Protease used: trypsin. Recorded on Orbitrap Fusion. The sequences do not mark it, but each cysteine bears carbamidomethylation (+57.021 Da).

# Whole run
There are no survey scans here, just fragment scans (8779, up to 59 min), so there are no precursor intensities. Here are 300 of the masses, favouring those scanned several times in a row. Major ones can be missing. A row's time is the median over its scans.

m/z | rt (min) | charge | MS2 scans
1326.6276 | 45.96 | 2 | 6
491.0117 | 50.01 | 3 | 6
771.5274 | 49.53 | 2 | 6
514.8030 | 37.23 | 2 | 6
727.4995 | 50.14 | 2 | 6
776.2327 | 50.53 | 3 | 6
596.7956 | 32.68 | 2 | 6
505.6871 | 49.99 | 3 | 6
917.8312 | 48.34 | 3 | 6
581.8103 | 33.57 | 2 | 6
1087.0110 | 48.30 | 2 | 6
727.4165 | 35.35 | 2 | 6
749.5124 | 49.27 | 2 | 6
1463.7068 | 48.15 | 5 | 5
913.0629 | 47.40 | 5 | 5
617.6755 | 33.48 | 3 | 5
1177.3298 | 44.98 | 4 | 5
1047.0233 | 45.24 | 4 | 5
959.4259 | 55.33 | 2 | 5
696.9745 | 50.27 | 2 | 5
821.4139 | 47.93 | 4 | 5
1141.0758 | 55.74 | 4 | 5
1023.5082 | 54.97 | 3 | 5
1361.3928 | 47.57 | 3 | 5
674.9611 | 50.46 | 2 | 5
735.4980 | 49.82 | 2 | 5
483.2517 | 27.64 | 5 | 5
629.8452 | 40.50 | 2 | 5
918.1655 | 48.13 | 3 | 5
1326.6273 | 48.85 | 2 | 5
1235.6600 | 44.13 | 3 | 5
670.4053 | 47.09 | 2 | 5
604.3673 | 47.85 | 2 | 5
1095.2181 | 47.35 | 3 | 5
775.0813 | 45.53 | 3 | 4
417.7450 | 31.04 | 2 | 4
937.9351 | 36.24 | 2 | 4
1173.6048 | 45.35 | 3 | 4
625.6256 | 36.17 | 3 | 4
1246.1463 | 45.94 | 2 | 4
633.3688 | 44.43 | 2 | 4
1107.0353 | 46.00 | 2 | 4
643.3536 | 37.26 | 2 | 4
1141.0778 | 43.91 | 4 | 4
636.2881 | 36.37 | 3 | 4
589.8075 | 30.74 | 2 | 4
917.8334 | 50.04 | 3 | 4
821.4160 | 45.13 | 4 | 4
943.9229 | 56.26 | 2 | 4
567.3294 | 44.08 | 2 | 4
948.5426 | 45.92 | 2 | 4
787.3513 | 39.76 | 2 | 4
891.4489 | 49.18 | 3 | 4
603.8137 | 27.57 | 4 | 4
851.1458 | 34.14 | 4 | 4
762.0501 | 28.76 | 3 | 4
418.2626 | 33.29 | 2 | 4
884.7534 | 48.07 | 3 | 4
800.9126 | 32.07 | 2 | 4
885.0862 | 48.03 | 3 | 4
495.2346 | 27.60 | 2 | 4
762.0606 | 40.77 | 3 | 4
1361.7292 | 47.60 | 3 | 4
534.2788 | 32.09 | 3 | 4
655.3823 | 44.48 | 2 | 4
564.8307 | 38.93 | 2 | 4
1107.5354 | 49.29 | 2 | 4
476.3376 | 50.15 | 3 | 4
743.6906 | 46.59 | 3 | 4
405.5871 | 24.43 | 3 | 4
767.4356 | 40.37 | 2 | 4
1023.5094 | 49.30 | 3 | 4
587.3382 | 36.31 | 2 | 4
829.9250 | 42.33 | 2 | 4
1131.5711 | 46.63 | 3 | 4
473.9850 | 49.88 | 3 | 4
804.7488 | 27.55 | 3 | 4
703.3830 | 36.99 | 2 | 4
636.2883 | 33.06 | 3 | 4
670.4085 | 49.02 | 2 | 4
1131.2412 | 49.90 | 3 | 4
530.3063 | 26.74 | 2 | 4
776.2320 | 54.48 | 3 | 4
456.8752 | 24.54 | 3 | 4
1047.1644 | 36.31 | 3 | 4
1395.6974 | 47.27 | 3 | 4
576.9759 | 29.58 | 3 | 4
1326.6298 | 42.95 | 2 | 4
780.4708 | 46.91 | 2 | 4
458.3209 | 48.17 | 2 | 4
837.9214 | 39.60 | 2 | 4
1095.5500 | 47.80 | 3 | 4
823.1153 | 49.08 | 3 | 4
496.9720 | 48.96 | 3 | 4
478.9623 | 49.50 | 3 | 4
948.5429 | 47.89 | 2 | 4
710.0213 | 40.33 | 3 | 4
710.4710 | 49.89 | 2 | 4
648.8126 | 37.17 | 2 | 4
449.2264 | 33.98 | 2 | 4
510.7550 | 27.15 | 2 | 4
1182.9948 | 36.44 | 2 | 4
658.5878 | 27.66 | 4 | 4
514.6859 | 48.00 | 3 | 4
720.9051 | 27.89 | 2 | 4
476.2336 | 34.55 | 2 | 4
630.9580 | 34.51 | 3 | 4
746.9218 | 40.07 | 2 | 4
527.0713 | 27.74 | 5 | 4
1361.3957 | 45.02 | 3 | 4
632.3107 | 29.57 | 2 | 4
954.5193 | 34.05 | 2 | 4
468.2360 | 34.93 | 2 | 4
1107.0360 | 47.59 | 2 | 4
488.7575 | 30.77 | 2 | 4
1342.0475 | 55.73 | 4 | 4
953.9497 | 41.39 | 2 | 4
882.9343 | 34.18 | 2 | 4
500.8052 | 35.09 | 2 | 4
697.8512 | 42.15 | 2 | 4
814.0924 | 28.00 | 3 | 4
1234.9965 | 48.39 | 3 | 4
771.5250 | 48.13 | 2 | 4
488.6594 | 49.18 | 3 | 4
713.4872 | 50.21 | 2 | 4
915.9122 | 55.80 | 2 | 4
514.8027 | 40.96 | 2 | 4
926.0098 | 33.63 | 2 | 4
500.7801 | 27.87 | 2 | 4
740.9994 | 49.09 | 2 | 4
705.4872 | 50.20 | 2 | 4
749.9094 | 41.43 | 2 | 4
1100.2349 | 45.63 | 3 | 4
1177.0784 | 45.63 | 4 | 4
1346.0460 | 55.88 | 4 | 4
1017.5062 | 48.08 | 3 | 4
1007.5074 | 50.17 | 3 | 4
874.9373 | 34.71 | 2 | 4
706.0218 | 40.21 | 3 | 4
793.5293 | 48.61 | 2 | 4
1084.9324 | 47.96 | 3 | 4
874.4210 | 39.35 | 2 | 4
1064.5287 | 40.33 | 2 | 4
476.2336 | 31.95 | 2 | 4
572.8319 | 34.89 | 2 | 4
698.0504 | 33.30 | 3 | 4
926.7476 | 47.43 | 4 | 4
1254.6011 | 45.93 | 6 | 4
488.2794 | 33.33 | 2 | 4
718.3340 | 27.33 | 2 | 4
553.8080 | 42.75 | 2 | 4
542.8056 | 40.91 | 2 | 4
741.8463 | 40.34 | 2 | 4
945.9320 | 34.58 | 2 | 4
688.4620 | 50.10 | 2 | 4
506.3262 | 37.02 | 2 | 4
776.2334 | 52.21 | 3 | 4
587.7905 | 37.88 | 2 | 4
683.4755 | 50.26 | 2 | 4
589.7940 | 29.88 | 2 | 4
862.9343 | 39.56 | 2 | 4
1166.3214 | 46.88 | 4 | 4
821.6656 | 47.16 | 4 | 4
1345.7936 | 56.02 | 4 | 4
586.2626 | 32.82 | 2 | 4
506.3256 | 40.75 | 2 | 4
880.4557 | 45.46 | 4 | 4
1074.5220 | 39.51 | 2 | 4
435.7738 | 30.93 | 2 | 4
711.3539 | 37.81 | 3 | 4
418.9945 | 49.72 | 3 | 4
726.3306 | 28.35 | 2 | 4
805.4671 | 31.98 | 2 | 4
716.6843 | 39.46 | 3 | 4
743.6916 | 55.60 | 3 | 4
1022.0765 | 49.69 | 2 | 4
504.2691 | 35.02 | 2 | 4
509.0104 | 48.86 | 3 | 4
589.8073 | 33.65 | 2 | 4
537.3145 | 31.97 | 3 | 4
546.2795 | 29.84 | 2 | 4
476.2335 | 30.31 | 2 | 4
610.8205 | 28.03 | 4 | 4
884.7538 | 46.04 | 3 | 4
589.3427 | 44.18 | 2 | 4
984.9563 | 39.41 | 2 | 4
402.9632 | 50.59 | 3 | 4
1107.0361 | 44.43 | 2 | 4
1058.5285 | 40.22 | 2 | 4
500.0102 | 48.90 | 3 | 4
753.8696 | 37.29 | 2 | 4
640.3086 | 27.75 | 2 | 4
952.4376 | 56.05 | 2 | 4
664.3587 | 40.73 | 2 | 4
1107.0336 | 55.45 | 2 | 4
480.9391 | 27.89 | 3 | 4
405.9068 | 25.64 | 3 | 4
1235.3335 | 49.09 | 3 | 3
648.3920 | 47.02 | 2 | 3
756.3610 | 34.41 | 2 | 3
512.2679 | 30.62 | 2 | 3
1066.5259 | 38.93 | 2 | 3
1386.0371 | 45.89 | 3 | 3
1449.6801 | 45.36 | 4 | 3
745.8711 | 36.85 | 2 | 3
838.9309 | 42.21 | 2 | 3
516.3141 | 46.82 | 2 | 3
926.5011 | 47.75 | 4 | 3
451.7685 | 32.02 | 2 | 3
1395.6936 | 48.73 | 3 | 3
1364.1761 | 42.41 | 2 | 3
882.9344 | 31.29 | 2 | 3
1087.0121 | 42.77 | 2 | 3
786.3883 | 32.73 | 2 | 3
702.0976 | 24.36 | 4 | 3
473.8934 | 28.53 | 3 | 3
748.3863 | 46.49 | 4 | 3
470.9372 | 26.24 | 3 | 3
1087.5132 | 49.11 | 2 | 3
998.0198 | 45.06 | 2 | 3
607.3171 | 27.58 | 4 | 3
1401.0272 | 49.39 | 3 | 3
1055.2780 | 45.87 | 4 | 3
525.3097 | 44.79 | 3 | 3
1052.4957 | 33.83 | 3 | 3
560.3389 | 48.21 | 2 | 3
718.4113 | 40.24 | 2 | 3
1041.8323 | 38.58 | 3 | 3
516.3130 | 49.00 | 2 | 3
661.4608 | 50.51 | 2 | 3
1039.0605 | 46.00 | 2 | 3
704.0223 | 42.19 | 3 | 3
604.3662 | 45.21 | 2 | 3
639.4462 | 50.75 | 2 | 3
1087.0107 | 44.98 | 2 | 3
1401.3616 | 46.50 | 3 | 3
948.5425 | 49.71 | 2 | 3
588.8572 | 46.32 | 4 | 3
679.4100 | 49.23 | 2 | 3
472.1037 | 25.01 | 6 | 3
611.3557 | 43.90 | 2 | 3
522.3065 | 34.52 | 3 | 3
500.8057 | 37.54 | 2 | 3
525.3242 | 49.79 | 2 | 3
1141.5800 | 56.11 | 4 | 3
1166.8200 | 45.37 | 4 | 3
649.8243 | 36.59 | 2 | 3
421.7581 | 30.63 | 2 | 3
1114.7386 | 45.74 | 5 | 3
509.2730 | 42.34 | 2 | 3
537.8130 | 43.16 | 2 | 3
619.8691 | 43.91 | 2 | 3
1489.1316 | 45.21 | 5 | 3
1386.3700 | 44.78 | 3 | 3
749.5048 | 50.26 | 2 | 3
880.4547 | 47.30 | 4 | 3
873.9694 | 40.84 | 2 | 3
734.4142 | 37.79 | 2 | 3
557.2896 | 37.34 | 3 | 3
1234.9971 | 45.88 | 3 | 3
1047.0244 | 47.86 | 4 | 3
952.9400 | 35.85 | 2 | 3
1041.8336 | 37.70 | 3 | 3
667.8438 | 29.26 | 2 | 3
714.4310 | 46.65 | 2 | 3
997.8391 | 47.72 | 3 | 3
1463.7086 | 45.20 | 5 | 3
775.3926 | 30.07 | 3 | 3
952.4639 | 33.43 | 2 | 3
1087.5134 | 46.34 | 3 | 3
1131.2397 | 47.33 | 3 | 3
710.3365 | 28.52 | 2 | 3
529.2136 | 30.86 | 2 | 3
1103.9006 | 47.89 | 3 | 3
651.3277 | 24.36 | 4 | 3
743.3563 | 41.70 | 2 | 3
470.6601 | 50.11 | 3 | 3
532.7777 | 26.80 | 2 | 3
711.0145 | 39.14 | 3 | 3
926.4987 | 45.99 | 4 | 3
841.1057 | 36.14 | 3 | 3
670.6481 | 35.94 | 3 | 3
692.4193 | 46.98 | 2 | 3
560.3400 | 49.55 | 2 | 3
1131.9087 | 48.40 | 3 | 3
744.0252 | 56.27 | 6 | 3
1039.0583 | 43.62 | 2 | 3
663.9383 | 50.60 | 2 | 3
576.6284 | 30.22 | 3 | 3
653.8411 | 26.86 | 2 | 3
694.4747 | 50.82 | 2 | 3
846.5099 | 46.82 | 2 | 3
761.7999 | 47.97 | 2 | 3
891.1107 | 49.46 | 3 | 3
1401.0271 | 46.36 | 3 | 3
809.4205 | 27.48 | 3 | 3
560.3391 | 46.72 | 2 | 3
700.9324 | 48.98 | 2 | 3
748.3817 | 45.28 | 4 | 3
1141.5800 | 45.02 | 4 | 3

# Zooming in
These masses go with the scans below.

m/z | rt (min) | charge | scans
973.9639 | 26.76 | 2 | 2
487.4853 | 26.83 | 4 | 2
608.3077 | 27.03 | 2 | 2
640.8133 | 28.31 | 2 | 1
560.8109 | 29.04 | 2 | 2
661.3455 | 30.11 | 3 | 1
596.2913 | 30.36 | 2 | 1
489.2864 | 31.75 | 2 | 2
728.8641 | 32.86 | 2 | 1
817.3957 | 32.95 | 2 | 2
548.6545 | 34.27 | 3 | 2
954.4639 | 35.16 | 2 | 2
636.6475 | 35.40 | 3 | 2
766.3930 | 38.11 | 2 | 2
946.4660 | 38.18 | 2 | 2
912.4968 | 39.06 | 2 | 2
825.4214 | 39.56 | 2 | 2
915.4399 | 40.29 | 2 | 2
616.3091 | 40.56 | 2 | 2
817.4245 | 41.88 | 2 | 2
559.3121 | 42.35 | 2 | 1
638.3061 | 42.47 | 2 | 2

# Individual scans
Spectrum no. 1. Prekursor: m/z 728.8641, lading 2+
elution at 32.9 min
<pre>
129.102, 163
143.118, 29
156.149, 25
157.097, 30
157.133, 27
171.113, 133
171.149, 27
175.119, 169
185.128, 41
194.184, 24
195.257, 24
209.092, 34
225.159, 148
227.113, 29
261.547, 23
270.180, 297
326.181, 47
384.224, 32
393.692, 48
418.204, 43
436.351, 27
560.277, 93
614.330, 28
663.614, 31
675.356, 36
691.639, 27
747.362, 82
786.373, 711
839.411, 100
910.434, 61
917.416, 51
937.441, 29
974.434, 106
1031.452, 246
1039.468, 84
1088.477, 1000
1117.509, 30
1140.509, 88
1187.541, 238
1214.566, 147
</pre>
Peptide matches:
  LGVVGGGMPEAAGGER (0.99)
Peak labels:
* 175.119 = y1
* 418.204 = y4
* 560.277 = y6
* 786.373 = y8
* 393.692 = y8(2+)
* 917.416 = y9
* 974.434 = y10
* 1031.452 = y11
* 1088.477 = y12
* 1187.541 = y13
* 171.113 = b2
* 270.180 = b3
* 143.118 = a2
* 129.102 = int GV-CO
* 157.097 = int GV

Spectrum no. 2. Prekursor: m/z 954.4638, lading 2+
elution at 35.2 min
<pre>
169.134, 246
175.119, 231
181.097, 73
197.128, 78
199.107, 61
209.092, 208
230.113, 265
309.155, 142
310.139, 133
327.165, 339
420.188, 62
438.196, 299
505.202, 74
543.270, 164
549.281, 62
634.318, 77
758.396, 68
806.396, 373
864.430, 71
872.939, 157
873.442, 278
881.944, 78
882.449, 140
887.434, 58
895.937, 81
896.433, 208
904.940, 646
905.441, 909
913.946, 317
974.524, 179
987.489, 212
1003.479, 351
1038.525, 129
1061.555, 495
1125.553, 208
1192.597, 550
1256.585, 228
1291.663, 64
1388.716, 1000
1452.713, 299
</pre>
Peptide matches:
  EPTQPVMSTSSTILNM[Oxidation]R (0.90)
Peak labels:
* 175.119 = y1
* 549.281 = y4
* 1038.525 = y9
* 1125.553 = y10
* 1256.585 = y11
* 1452.713 = y13
* 974.524 = y9-CH4SO
* 1061.555 = y10-CH4SO
* 1192.597 = y11-CH4SO
* 1291.663 = y12-CH4SO
* 1388.716 = y13-CH4SO
* 209.092 = b2-H2O
* 310.139 = b3-H2O
* 438.196 = b4-H2O
* 634.318 = b6-H2O
* 199.107 = a2
* 309.155 = int PTQ-H2O
* 327.165 = int PTQ

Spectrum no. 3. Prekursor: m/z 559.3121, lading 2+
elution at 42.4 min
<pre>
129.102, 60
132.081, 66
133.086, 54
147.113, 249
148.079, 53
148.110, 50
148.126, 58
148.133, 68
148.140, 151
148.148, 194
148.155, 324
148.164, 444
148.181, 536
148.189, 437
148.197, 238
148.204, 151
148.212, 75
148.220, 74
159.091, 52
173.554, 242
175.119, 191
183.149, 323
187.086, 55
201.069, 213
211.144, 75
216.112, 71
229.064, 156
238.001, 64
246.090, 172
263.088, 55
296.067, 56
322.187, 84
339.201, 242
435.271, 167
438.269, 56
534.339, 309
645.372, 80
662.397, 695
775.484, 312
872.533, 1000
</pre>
Peptide matches:
  MNPLQVIFR (0.99)
Peak labels:
* 175.119 = y1
* 322.187 = y2
* 435.271 = y3
* 534.339 = y4
* 662.397 = y5
* 775.484 = y6
* 872.533 = y7
* 246.090 = b2
* 645.372 = y5-NH3
* 229.064 = b2-NH3
* 339.201 = int PLQ
* 438.269 = int PLQV

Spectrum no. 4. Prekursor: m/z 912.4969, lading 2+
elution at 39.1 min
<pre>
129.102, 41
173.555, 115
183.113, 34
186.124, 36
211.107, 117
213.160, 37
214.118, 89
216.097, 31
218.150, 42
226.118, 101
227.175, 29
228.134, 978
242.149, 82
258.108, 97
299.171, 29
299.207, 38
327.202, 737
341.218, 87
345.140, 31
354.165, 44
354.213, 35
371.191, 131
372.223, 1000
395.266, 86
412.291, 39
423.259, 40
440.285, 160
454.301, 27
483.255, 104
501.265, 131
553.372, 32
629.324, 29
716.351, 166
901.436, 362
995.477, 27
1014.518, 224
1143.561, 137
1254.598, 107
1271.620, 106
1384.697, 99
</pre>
Peptide matches:
  LNVLLQEIGQSQEPGAK (0.99)
Peak labels:
* 218.150 = y2
* 372.223 = y4
* 501.265 = y5
* 629.324 = y6
* 716.351 = y7
* 901.436 = y9
* 1014.518 = y10
* 1143.561 = y11
* 1271.620 = y12
* 1384.697 = y13
* 228.134 = b2
* 327.202 = b3
* 440.285 = b4
* 553.372 = b5
* 129.102 = y1-H2O
* 354.213 = y4-H2O
* 483.255 = y5-H2O
* 1254.598 = y12-NH3
* 211.107 = b2-NH3
* 423.259 = b4-NH3
* 299.207 = a3
* 412.291 = a4
* 186.124 = int NV-CO
* 213.160 = int VL
* 214.118 = int NV
* 216.097 = int QS
* 226.118 = int PGA
* 227.175 = int LL
* 242.149 = int LQ
* 258.108 = int QE
* 299.171 = int IGQ
* 345.140 = int SQE
* 371.191 = int LQE
* 454.301 = int VLLQ

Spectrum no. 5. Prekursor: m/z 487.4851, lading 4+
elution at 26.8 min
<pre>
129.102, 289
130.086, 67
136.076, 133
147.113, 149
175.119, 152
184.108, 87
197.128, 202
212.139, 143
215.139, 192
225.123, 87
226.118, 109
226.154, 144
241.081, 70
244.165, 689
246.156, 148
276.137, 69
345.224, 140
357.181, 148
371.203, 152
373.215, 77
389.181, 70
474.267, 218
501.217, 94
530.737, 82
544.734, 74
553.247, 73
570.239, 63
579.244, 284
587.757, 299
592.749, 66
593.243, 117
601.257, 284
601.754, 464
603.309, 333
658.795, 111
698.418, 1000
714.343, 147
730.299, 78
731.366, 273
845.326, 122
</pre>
Peptide matches:
  RVDDDEDRSNPQYIPK (0.99)
Peak labels:
* 147.113 = y1
* 244.165 = y2
* 373.215 = y6(2+)
* 371.203 = b3
* 601.257 = b5
* 730.299 = b6
* 845.326 = b7
* 501.217 = b8(2+)
* 544.734 = b9(2+)
* 601.754 = b10(2+)
* 129.102 = y1-H2O
* 130.086 = y1-NH3
* 226.154 = y2-H2O
* 592.749 = b10-H2O(2+)
* 593.243 = b10-NH3(2+)
* 389.181 = int PQY
* 136.076 = imm(Y)

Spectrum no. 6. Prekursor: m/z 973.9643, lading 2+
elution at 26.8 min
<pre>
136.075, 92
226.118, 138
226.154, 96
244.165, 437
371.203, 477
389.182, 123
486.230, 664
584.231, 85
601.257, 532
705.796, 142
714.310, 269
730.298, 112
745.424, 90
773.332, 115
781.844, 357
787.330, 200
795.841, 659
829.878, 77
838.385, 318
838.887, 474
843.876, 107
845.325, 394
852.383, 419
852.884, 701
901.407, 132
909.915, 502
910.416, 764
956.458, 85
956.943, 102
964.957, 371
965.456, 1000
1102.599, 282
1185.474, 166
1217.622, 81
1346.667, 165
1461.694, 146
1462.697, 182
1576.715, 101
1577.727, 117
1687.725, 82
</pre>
The same neutral mass as scan 5, in a different charge state and at about the same time. The peaks in common include that scan's b3, b5, b6, b7 and y2.
Peptide matches:
  RVDDDEDRSNPQYIPK (0.99)
Peak labels:
* 244.165 = y2
* 745.424 = y6
* 1102.599 = y9
* 1217.622 = y10
* 1346.667 = y11
* 1461.694 = y12
* 1576.715 = y13
* 371.203 = b3
* 486.230 = b4
* 601.257 = b5
* 730.298 = b6
* 845.325 = b7
* 714.310 = b12(2+)
* 795.841 = b13(2+)
* 852.383 = b14(2+)
* 226.154 = y2-H2O
* 584.231 = b5-NH3
* 1185.474 = b10-NH3
* 705.796 = b12-NH3(2+)
* 787.330 = b13-NH3(2+)
* 843.876 = b14-NH3(2+)
* 964.957 = prec-H2O(2+)
* 965.456 = prec-NH3(2+)
* 226.118 = int PQ
* 389.182 = int PQY
* 136.075 = imm(Y)
* 852.884 = b14(2+) M+1
* 1462.697 = y12 M+1
* 1577.727 = y13 M+1

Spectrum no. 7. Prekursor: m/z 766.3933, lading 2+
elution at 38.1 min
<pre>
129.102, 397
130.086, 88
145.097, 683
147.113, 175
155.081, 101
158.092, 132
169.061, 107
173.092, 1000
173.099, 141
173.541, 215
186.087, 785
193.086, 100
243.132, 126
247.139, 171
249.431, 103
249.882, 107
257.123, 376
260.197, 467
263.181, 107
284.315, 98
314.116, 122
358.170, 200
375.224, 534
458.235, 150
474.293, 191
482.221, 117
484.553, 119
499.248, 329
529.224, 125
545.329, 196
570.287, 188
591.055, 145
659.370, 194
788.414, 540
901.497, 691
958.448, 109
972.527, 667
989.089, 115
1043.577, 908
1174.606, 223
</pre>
Peptide matches:
  TAGQMAALENAVDIK (0.99)
Peak labels:
* 147.113 = y1
* 260.197 = y2
* 375.224 = y3
* 474.293 = y4
* 545.329 = y5
* 659.370 = y6
* 788.414 = y7
* 901.497 = y8
* 972.527 = y9
* 1043.577 = y10
* 1174.606 = y11
* 173.092 = b2
* 358.170 = b4
* 129.102 = y1-H2O
* 130.086 = y1-NH3
* 155.081 = b2-H2O
* 145.097 = a2
* 158.092 = int GQ-CO
* 186.087 = int GQ
* 243.132 = int LE
* 257.123 = int AGQ

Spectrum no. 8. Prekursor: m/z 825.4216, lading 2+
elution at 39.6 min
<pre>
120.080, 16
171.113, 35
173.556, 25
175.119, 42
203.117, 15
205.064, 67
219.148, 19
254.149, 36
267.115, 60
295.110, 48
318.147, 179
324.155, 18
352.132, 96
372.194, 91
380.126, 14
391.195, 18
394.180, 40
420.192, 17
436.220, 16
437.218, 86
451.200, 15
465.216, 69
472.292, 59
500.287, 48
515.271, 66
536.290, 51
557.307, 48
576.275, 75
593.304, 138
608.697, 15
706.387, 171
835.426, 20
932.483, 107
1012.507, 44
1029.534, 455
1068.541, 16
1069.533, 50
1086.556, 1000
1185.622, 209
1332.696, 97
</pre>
Peptide matches:
  LGM[Oxidation]FVGPPELPTGYR (0.99)
Peak labels:
* 175.119 = y1
* 593.304 = y5
* 706.387 = y6
* 835.426 = y7
* 932.483 = y8
* 1029.534 = y9
* 515.271 = y9(2+)
* 1086.556 = y10
* 1185.622 = y11
* 1332.696 = y12
* 171.113 = b2
* 318.147 = b3
* 465.216 = b4
* 576.275 = y5-NH3
* 1012.507 = y9-NH3
* 1068.541 = y10-H2O
* 1069.533 = y10-NH3
* 254.149 = b3-CH4SO
* 500.287 = b5-CH4SO
* 557.307 = b6-CH4SO
* 437.218 = a4
* 205.064 = int GM[Oxidation]
* 267.115 = int M[Oxidation]F-CO
* 295.110 = int M[Oxidation]F
* 324.155 = int PPE
* 352.132 = int GM[Oxidation]F
* 394.180 = int M[Oxidation]FV
* 451.200 = int GM[Oxidation]FV
* 120.080 = imm(F)

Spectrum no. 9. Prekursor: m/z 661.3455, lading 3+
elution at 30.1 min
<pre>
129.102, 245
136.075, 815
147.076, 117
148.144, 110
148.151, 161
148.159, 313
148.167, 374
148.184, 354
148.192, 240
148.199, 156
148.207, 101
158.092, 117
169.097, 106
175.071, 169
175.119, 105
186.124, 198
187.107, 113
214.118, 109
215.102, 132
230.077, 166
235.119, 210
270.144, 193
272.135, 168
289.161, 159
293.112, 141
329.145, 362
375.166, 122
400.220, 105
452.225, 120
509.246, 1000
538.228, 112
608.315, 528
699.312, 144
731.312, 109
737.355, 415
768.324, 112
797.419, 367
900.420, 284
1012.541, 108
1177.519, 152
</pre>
Peptide matches:
  VDNVLGEKDSKPYNYIK (0.90)
Peak labels:
* 797.419 = y6
* 1012.541 = y8
* 215.102 = b2
* 329.145 = b3
* 129.102 = y1-H2O
* 187.107 = a2
* 375.166 = int PYN
* 538.228 = int PYNY
* 136.075 = imm(Y)
Another precursor seems to contribute: SSLPHHM[Oxidation]GGYYEVGYGGR [z=3] - b2 175.071, y1 175.119, y3 289.161, y4 452.225, y5 509.246, y6 608.315, y7 737.355, y8 900.420

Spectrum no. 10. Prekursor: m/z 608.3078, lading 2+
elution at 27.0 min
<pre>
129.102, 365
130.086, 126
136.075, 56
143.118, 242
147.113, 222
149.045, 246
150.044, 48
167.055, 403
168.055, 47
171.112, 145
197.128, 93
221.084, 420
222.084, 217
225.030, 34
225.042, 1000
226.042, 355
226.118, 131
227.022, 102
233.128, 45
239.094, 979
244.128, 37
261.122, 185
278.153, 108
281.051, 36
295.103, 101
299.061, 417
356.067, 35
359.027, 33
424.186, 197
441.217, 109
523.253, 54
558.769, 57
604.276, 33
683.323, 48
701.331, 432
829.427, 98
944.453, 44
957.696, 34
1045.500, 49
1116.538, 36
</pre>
Peptide matches:
  VATDKPYYMK (0.99)
Peak labels:
* 147.113 = y1
* 278.153 = y2
* 441.217 = y3
* 604.276 = y4
* 701.331 = y5
* 829.427 = y6
* 944.453 = y7
* 1045.500 = y8
* 523.253 = y8(2+)
* 1116.538 = y9
* 558.769 = y9(2+)
* 171.112 = b2
* 129.102 = y1-H2O
* 130.086 = y1-NH3
* 424.186 = y3-NH3
* 143.118 = a2
* 136.075 = imm(Y)

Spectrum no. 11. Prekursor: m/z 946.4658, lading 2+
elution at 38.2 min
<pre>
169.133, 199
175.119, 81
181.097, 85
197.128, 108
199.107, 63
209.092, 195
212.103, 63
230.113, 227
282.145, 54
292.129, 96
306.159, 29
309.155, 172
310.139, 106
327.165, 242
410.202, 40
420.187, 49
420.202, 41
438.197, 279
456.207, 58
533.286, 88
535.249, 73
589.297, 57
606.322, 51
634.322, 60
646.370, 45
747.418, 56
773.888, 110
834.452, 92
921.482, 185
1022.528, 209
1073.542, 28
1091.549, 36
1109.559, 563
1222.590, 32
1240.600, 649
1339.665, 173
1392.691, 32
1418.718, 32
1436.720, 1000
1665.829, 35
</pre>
Against scan 2, this peptide measures about 16.00 Da lighter. Shared peaks include that scan's y1. Moved by the same mass: scan 2's y4 to 533.286, y9 to 1022.528, y10 to 1109.559, y11 to 1240.600, y13 to 1436.720.
Peptide matches:
  EPTQPVMSTSSTILNMR (0.99)
Peak labels:
* 175.119 = y1
* 306.159 = y2
* 420.202 = y3
* 533.286 = y4
* 646.370 = y5
* 747.418 = y6
* 834.452 = y7
* 921.482 = y8
* 1022.528 = y9
* 1109.559 = y10
* 1240.600 = y11
* 1339.665 = y12
* 1436.720 = y13
* 1665.829 = y15
* 456.207 = b4
* 1091.549 = y10-H2O
* 1222.590 = y11-H2O
* 1418.718 = y13-H2O
* 773.888 = y14-H2O(2+)
* 209.092 = b2-H2O
* 310.139 = b3-H2O
* 438.197 = b4-H2O
* 535.249 = b5-H2O
* 634.322 = b6-H2O
* 199.107 = a2
* 169.133 = int PV-CO
* 197.128 = int PV
* 212.103 = int TQ-H2O
* 230.113 = int TQ
* 309.155 = int PTQ-H2O
* 327.165 = int PTQ

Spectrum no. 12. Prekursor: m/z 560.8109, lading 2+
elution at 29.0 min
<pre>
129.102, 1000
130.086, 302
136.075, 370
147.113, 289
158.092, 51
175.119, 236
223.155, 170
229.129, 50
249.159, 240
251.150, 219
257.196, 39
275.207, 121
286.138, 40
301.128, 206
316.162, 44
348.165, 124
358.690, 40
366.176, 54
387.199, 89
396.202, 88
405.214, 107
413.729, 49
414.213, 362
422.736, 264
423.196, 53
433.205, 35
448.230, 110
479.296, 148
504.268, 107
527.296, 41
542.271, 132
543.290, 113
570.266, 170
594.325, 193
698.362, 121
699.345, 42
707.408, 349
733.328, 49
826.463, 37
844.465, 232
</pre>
Peptide matches:
  LYHLDGFKK (0.99)
Peak labels:
* 147.113 = y1
* 275.207 = y2
* 479.296 = y4
* 594.325 = y5
* 707.408 = y6
* 844.465 = y7
* 422.736 = y7(2+)
* 504.268 = y8(2+)
* 414.213 = b3
* 527.296 = b4
* 699.345 = b6
* 129.102 = y1-H2O
* 130.086 = y1-NH3
* 257.196 = y2-H2O
* 826.463 = y7-H2O
* 413.729 = y7-H2O(2+)
* 396.202 = b3-H2O
* 249.159 = a2
* 223.155 = int HL-CO
* 251.150 = int HL
* 286.138 = int LDG
* 301.128 = int YH
* 366.176 = int HLD
* 423.196 = int HLDG
* 433.205 = int LDGF
* 136.075 = imm(Y)

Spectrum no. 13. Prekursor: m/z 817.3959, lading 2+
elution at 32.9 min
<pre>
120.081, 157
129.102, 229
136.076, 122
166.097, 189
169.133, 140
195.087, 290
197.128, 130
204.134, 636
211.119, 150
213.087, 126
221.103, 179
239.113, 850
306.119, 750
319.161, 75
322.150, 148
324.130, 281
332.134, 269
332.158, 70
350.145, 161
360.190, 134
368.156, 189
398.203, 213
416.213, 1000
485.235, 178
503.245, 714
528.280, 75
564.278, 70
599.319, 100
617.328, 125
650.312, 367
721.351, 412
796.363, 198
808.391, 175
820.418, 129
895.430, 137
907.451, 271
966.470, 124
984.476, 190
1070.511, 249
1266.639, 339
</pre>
Peptide matches:
  HTEPVYSVAFSPDGK (0.99)
Peak labels:
* 204.134 = y2
* 319.161 = y3
* 416.213 = y4
* 503.245 = y5
* 650.312 = y6
* 721.351 = y7
* 820.418 = y8
* 907.451 = y9
* 1070.511 = y10
* 1266.639 = y12
* 239.113 = b2
* 368.156 = b3
* 564.278 = b5
* 984.476 = b9
* 129.102 = y1-H2O
* 398.203 = y4-H2O
* 485.235 = y5-H2O
* 221.103 = b2-H2O
* 350.145 = b3-H2O
* 796.363 = b7-H2O
* 895.430 = b8-H2O
* 966.470 = b9-H2O
* 211.119 = a2
* 808.391 = prec-H2O(2+)
* 169.133 = int PV-CO
* 197.128 = int PV
* 213.087 = int PD
* 332.158 = int FSP
* 360.190 = int PVY
* 617.328 = int PVYSVA
* 120.081 = imm(F)
* 136.076 = imm(Y)

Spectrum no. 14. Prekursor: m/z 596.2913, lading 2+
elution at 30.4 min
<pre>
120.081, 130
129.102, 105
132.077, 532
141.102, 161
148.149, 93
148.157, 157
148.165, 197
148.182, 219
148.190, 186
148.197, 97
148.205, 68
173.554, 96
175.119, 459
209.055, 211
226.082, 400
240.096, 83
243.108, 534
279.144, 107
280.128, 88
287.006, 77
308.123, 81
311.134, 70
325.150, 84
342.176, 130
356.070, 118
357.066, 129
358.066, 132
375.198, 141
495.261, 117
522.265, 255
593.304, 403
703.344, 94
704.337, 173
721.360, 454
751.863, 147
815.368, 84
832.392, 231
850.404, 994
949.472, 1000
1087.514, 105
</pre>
Peptide matches:
  NQVEQAFAER (0.99)
Peak labels:
* 175.119 = y1
* 375.198 = y3
* 522.265 = y4
* 593.304 = y5
* 721.360 = y6
* 850.404 = y7
* 949.472 = y8
* 243.108 = b2
* 342.176 = b3
* 703.344 = y6-H2O
* 704.337 = y6-NH3
* 832.392 = y7-H2O
* 226.082 = b2-NH3
* 325.150 = b3-NH3
* 120.081 = imm(F)

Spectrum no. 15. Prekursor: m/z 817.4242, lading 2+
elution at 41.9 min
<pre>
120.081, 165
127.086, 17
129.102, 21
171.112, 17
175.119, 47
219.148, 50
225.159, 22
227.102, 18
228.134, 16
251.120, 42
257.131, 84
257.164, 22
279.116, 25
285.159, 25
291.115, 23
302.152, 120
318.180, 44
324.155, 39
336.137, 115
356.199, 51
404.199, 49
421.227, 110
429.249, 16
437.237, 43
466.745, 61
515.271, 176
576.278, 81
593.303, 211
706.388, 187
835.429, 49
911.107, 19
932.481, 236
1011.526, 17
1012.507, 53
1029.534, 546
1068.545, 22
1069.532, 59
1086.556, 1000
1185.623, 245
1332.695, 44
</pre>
Relative to scan 8, the neutral mass is about 15.99 Da lighter. The peaks in common include that scan's y6, y7, y8, y9, y9(2+), y10, y11 and y12. Moved by the same mass: scan 8's b3 to 302.152.
Peptide matches:
  LGMFVGPPELPTGYR (0.99)
Peak labels:
* 175.119 = y1
* 593.303 = y5
* 706.388 = y6
* 835.429 = y7
* 932.481 = y8
* 466.745 = y8(2+)
* 1029.534 = y9
* 515.271 = y9(2+)
* 1086.556 = y10
* 1185.623 = y11
* 1332.695 = y12
* 171.112 = b2
* 302.152 = b3
* 576.278 = y5-NH3
* 1011.526 = y9-H2O
* 1012.507 = y9-NH3
* 1068.545 = y10-H2O
* 1069.532 = y10-NH3
* 227.102 = int PE
* 251.120 = int MF-CO
* 279.116 = int MF
* 324.155 = int PPE
* 336.137 = int GMF
* 437.237 = int PPEL
* 120.081 = imm(F)

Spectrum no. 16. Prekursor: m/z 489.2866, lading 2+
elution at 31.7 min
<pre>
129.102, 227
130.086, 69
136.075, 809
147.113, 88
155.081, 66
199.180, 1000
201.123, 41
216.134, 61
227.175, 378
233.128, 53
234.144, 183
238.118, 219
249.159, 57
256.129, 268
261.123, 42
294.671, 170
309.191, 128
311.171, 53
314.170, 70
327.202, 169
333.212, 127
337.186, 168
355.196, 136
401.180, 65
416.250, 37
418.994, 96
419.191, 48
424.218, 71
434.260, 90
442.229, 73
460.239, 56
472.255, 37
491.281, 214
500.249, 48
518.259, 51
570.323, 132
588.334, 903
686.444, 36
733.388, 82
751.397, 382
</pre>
Peptide matches:
  LLYPGTVSK (0.99)
Peak labels:
* 147.113 = y1
* 234.144 = y2
* 333.212 = y3
* 434.260 = y4
* 491.281 = y5
* 588.334 = y6
* 294.671 = y6(2+)
* 751.397 = y7
* 227.175 = b2
* 129.102 = y1-H2O
* 130.086 = y1-NH3
* 216.134 = y2-H2O
* 416.250 = y4-H2O
* 570.323 = y6-H2O
* 733.388 = y7-H2O
* 199.180 = a2
* 155.081 = int PG
* 201.123 = int TV
* 233.128 = int YP-CO
* 238.118 = int PGT-H2O
* 256.129 = int PGT
* 261.123 = int YP
* 355.196 = int PGTV
* 419.191 = int YPGT
* 442.229 = int PGTVS
* 136.075 = imm(Y)

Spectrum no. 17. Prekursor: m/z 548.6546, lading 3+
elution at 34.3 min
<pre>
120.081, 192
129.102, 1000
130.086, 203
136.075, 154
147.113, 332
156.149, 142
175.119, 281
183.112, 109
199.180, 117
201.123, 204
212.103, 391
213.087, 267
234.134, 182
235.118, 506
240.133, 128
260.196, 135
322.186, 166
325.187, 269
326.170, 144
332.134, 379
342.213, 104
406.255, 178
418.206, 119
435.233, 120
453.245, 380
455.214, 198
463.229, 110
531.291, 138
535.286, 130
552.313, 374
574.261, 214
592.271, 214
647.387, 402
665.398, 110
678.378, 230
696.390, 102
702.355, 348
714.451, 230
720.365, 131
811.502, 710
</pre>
Peptide matches:
  HPDLEKIPNLQVIK (0.99)
Peak labels:
* 147.113 = y1
* 260.196 = y2
* 714.451 = y6
* 811.502 = y7
* 406.255 = y7(2+)
* 235.118 = b2
* 463.229 = b4
* 592.271 = b5
* 720.365 = b6
* 129.102 = y1-H2O
* 130.086 = y1-NH3
* 332.134 = b3-H2O
* 574.261 = b5-H2O
* 702.355 = b6-H2O
* 435.233 = a4
* 325.187 = int IPN
* 326.170 = int PDL
* 453.245 = int PNLQ
* 455.214 = int PDLE
* 552.313 = int PNLQV
* 665.398 = int PNLQVI
* 696.390 = int PDLEKI

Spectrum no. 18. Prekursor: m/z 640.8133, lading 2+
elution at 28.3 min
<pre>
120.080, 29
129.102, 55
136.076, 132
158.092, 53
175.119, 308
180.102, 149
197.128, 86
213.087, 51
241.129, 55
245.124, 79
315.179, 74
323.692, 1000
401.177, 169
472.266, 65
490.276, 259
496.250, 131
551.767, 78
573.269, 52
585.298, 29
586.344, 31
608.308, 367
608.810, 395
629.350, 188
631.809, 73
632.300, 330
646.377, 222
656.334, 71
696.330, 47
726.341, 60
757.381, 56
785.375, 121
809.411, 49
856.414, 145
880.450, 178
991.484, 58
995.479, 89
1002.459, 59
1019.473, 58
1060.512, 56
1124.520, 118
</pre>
Peptide matches:
  REDALAEAYSR (0.99)
Peak labels:
* 175.119 = y1
* 496.250 = y4
* 696.330 = y6
* 809.411 = y7
* 880.450 = y8
* 995.479 = y9
* 1124.520 = y10
* 401.177 = b3
* 585.298 = b5
* 656.334 = b6
* 785.375 = b7
* 856.414 = b8
* 1019.473 = b9
* 158.092 = y1-NH3
* 245.124 = y2-NH3
* 1002.459 = b9-NH3
* 757.381 = a7
* 991.484 = a9
* 631.809 = prec-H2O(2+)
* 632.300 = prec-NH3(2+)
* 136.076 = imm(Y)

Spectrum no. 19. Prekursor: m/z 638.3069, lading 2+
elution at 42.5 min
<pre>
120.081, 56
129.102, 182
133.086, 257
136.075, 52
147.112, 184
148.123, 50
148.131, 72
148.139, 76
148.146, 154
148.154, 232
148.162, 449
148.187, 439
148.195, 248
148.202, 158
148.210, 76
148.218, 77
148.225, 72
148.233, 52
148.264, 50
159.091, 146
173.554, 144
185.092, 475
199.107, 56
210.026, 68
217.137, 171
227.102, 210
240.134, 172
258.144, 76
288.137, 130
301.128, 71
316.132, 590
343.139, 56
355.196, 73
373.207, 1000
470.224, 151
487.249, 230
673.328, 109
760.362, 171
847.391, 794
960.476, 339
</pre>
Peptide matches:
  [Acetyl]-AAMISSWNPEK (0.99)
Peak labels:
* 147.112 = y1
* 373.207 = y3
* 487.249 = y4
* 673.328 = y5
* 760.362 = y6
* 847.391 = y7
* 960.476 = y8
* 185.092 = b2
* 316.132 = b3
* 129.102 = y1-H2O
* 258.144 = y2-H2O
* 355.196 = y3-H2O
* 470.224 = y4-NH3
* 288.137 = a3
* 199.107 = int PE-CO
* 227.102 = int PE
* 301.128 = int WN
* 159.091 = imm(W)

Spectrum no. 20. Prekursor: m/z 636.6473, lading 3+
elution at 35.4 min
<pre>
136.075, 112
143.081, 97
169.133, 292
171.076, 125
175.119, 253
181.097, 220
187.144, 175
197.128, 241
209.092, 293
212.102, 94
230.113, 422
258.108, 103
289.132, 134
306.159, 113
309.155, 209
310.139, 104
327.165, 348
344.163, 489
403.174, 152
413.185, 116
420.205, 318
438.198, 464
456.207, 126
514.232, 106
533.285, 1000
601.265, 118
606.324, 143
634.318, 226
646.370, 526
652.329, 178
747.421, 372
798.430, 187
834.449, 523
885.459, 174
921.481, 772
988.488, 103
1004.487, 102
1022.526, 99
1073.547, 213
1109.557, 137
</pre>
Compared with scan 11, the neutral mass is about 16.00 Da heavier. The peaks in common include scan 11's y3, y4, y5, y6, y7, y8, y9 and y10.
Peptide matches:
  EPTQPVM[Oxidation]STSSTILNMR (0.99)
Peak labels:
* 175.119 = y1
* 306.159 = y2
* 420.205 = y3
* 533.285 = y4
* 646.370 = y5
* 747.421 = y6
* 834.449 = y7
* 921.481 = y8
* 1022.526 = y9
* 1109.557 = y10
* 456.207 = b4
* 652.329 = b6
* 289.132 = y2-NH3
* 403.174 = y3-NH3
* 209.092 = b2-H2O
* 310.139 = b3-H2O
* 438.198 = b4-H2O
* 634.318 = b6-H2O
* 169.133 = int PV-CO
* 197.128 = int PV
* 212.102 = int TQ-H2O
* 230.113 = int TQ
* 309.155 = int PTQ-H2O
* 327.165 = int PTQ
* 344.163 = int PVM[Oxidation]

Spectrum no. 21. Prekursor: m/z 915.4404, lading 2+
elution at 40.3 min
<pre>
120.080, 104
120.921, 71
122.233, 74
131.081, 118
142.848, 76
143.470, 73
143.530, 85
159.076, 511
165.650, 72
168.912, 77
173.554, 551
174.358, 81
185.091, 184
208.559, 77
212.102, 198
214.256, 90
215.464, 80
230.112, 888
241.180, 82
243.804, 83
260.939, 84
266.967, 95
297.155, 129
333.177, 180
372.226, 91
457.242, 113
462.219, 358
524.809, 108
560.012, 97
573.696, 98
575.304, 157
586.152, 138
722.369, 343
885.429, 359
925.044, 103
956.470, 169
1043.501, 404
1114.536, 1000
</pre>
Peptide matches:
  SAALNCVASAYFLEGEK (0.99)
Peak labels:
* 333.177 = y3
* 462.219 = y4
* 575.304 = y5
* 722.369 = y6
* 885.429 = y7
* 956.470 = y8
* 1043.501 = y9
* 1114.536 = y10
* 159.076 = b2
* 230.112 = b3
* 457.242 = b5
* 212.102 = b3-H2O
* 131.081 = a2
* 120.080 = imm(F)

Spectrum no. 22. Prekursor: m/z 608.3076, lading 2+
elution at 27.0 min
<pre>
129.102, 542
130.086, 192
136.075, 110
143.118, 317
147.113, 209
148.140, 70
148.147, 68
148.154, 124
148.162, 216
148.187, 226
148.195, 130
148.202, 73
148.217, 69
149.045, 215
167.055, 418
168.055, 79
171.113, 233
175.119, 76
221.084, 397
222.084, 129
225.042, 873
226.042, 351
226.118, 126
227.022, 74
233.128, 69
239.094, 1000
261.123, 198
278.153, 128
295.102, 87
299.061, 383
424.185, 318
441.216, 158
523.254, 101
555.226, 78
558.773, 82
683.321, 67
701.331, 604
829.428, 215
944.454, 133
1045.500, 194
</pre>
Same precursor as scan 10 and at about the same time. Recurring here: that scan's y2, y3, y5, y6, y7, y8, y8(2+) and y9(2+).
Peptide matches:
  VATDKPYYMK (0.99)
Peak labels:
* 147.113 = y1
* 278.153 = y2
* 441.216 = y3
* 701.331 = y5
* 829.428 = y6
* 944.454 = y7
* 1045.500 = y8
* 523.254 = y8(2+)
* 558.773 = y9(2+)
* 171.113 = b2
* 129.102 = y1-H2O
* 130.086 = y1-NH3
* 424.185 = y3-NH3
* 143.118 = a2
* 555.226 = int PYYM
* 136.075 = imm(Y)

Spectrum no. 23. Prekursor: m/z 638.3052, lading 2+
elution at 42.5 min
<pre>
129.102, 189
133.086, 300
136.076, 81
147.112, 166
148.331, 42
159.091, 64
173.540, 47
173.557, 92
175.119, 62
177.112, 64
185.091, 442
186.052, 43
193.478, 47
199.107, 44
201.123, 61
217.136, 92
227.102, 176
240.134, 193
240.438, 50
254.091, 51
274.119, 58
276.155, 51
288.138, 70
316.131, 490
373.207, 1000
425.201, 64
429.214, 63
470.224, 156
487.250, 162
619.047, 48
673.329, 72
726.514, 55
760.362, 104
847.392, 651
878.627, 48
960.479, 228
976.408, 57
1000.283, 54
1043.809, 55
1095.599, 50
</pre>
The same precursor as scan 19 and at about the same time. Recurring here: that scan's b3, y1, y3, y4, y5, y6, y7 and y8.
Peptide matches:
  [Acetyl]-AAMISSWNPEK (0.99)
Peak labels:
* 147.112 = y1
* 276.155 = y2
* 373.207 = y3
* 487.250 = y4
* 673.329 = y5
* 760.362 = y6
* 847.392 = y7
* 960.479 = y8
* 185.091 = b2
* 316.131 = b3
* 429.214 = b4
* 129.102 = y1-H2O
* 470.224 = y4-NH3
* 288.138 = a3
* 199.107 = int PE-CO
* 201.123 = int IS
* 227.102 = int PE
* 274.119 = int SW
* 159.091 = imm(W)

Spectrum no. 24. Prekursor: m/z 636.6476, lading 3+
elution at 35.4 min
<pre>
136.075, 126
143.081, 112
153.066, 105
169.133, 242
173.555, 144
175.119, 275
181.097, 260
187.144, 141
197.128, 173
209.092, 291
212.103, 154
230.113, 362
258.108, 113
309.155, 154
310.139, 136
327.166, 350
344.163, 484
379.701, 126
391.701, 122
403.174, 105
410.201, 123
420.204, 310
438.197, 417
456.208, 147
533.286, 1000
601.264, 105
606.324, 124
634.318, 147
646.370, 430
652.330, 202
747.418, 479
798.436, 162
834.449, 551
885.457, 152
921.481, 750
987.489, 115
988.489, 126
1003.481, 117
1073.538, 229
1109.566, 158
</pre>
Same precursor as scan 20 and at about the same time. Recurring here: scan 20's y1, y3, y4, y5, y6, y7, y8 and y10.
Peptide matches:
  EPTQPVM[Oxidation]STSSTILNMR (0.99)
Peak labels:
* 175.119 = y1
* 420.204 = y3
* 533.286 = y4
* 646.370 = y5
* 747.418 = y6
* 834.449 = y7
* 921.481 = y8
* 1109.566 = y10
* 456.208 = b4
* 652.330 = b6
* 403.174 = y3-NH3
* 209.092 = b2-H2O
* 310.139 = b3-H2O
* 438.197 = b4-H2O
* 634.318 = b6-H2O
* 169.133 = int PV-CO
* 197.128 = int PV
* 212.103 = int TQ-H2O
* 230.113 = int TQ
* 309.155 = int PTQ-H2O
* 327.166 = int PTQ
* 344.163 = int PVM[Oxidation]

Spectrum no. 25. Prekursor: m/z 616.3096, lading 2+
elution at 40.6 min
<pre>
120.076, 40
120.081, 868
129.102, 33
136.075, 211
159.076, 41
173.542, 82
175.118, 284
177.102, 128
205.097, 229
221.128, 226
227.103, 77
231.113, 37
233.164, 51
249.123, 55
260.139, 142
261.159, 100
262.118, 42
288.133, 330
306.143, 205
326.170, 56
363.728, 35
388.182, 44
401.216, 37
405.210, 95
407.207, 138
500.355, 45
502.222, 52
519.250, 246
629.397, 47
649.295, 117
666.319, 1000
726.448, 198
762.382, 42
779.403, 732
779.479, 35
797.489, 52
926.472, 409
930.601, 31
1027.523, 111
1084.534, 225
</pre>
Peptide matches:
  FGTFLFNTER (0.99)
Peak labels:
* 175.118 = y1
* 405.210 = y3
* 519.250 = y4
* 666.319 = y5
* 779.403 = y6
* 926.472 = y7
* 1027.523 = y8
* 1084.534 = y9
* 205.097 = b2
* 306.143 = b3
* 388.182 = y3-NH3
* 502.222 = y4-NH3
* 649.295 = y5-NH3
* 762.382 = y6-NH3
* 288.133 = b3-H2O
* 177.102 = a2
* 159.076 = int GT
* 221.128 = int TF-CO
* 231.113 = int TF-H2O
* 233.164 = int FL-CO
* 249.123 = int TF
* 261.159 = int FL
* 262.118 = int FN
* 120.081 = imm(F)

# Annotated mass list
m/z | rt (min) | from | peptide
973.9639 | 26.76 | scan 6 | RVDDDEDRSNPQYIPK
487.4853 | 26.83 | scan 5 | RVDDDEDRSNPQYIPK
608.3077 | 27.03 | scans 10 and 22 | VATDKPYYMK
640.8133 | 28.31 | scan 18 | REDALAEAYSR
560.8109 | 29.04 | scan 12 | LYHLDGFKK
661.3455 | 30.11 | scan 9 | VDNVLGEKDSKPYNYIK
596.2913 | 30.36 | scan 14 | NQVEQAFAER
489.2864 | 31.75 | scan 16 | LLYPGTVSK
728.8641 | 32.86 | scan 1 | LGVVGGGMPEAAGGER
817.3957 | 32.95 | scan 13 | HTEPVYSVAFSPDGK
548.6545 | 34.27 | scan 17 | HPDLEKIPNLQVIK
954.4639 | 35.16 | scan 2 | EPTQPVMSTSSTILNM[Oxidation]R
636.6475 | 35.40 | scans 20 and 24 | EPTQPVM[Oxidation]STSSTILNMR
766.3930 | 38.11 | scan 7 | TAGQMAALENAVDIK
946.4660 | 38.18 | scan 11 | EPTQPVMSTSSTILNMR
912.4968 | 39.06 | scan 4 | LNVLLQEIGQSQEPGAK
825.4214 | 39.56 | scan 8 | LGM[Oxidation]FVGPPELPTGYR
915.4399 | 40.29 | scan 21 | SAALNCVASAYFLEGEK
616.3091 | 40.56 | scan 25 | FGTFLFNTER
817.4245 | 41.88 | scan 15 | LGMFVGPPELPTGYR
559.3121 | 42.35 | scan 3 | MNPLQVIFR
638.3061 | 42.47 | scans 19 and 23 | [Acetyl]-AAMISSWNPEK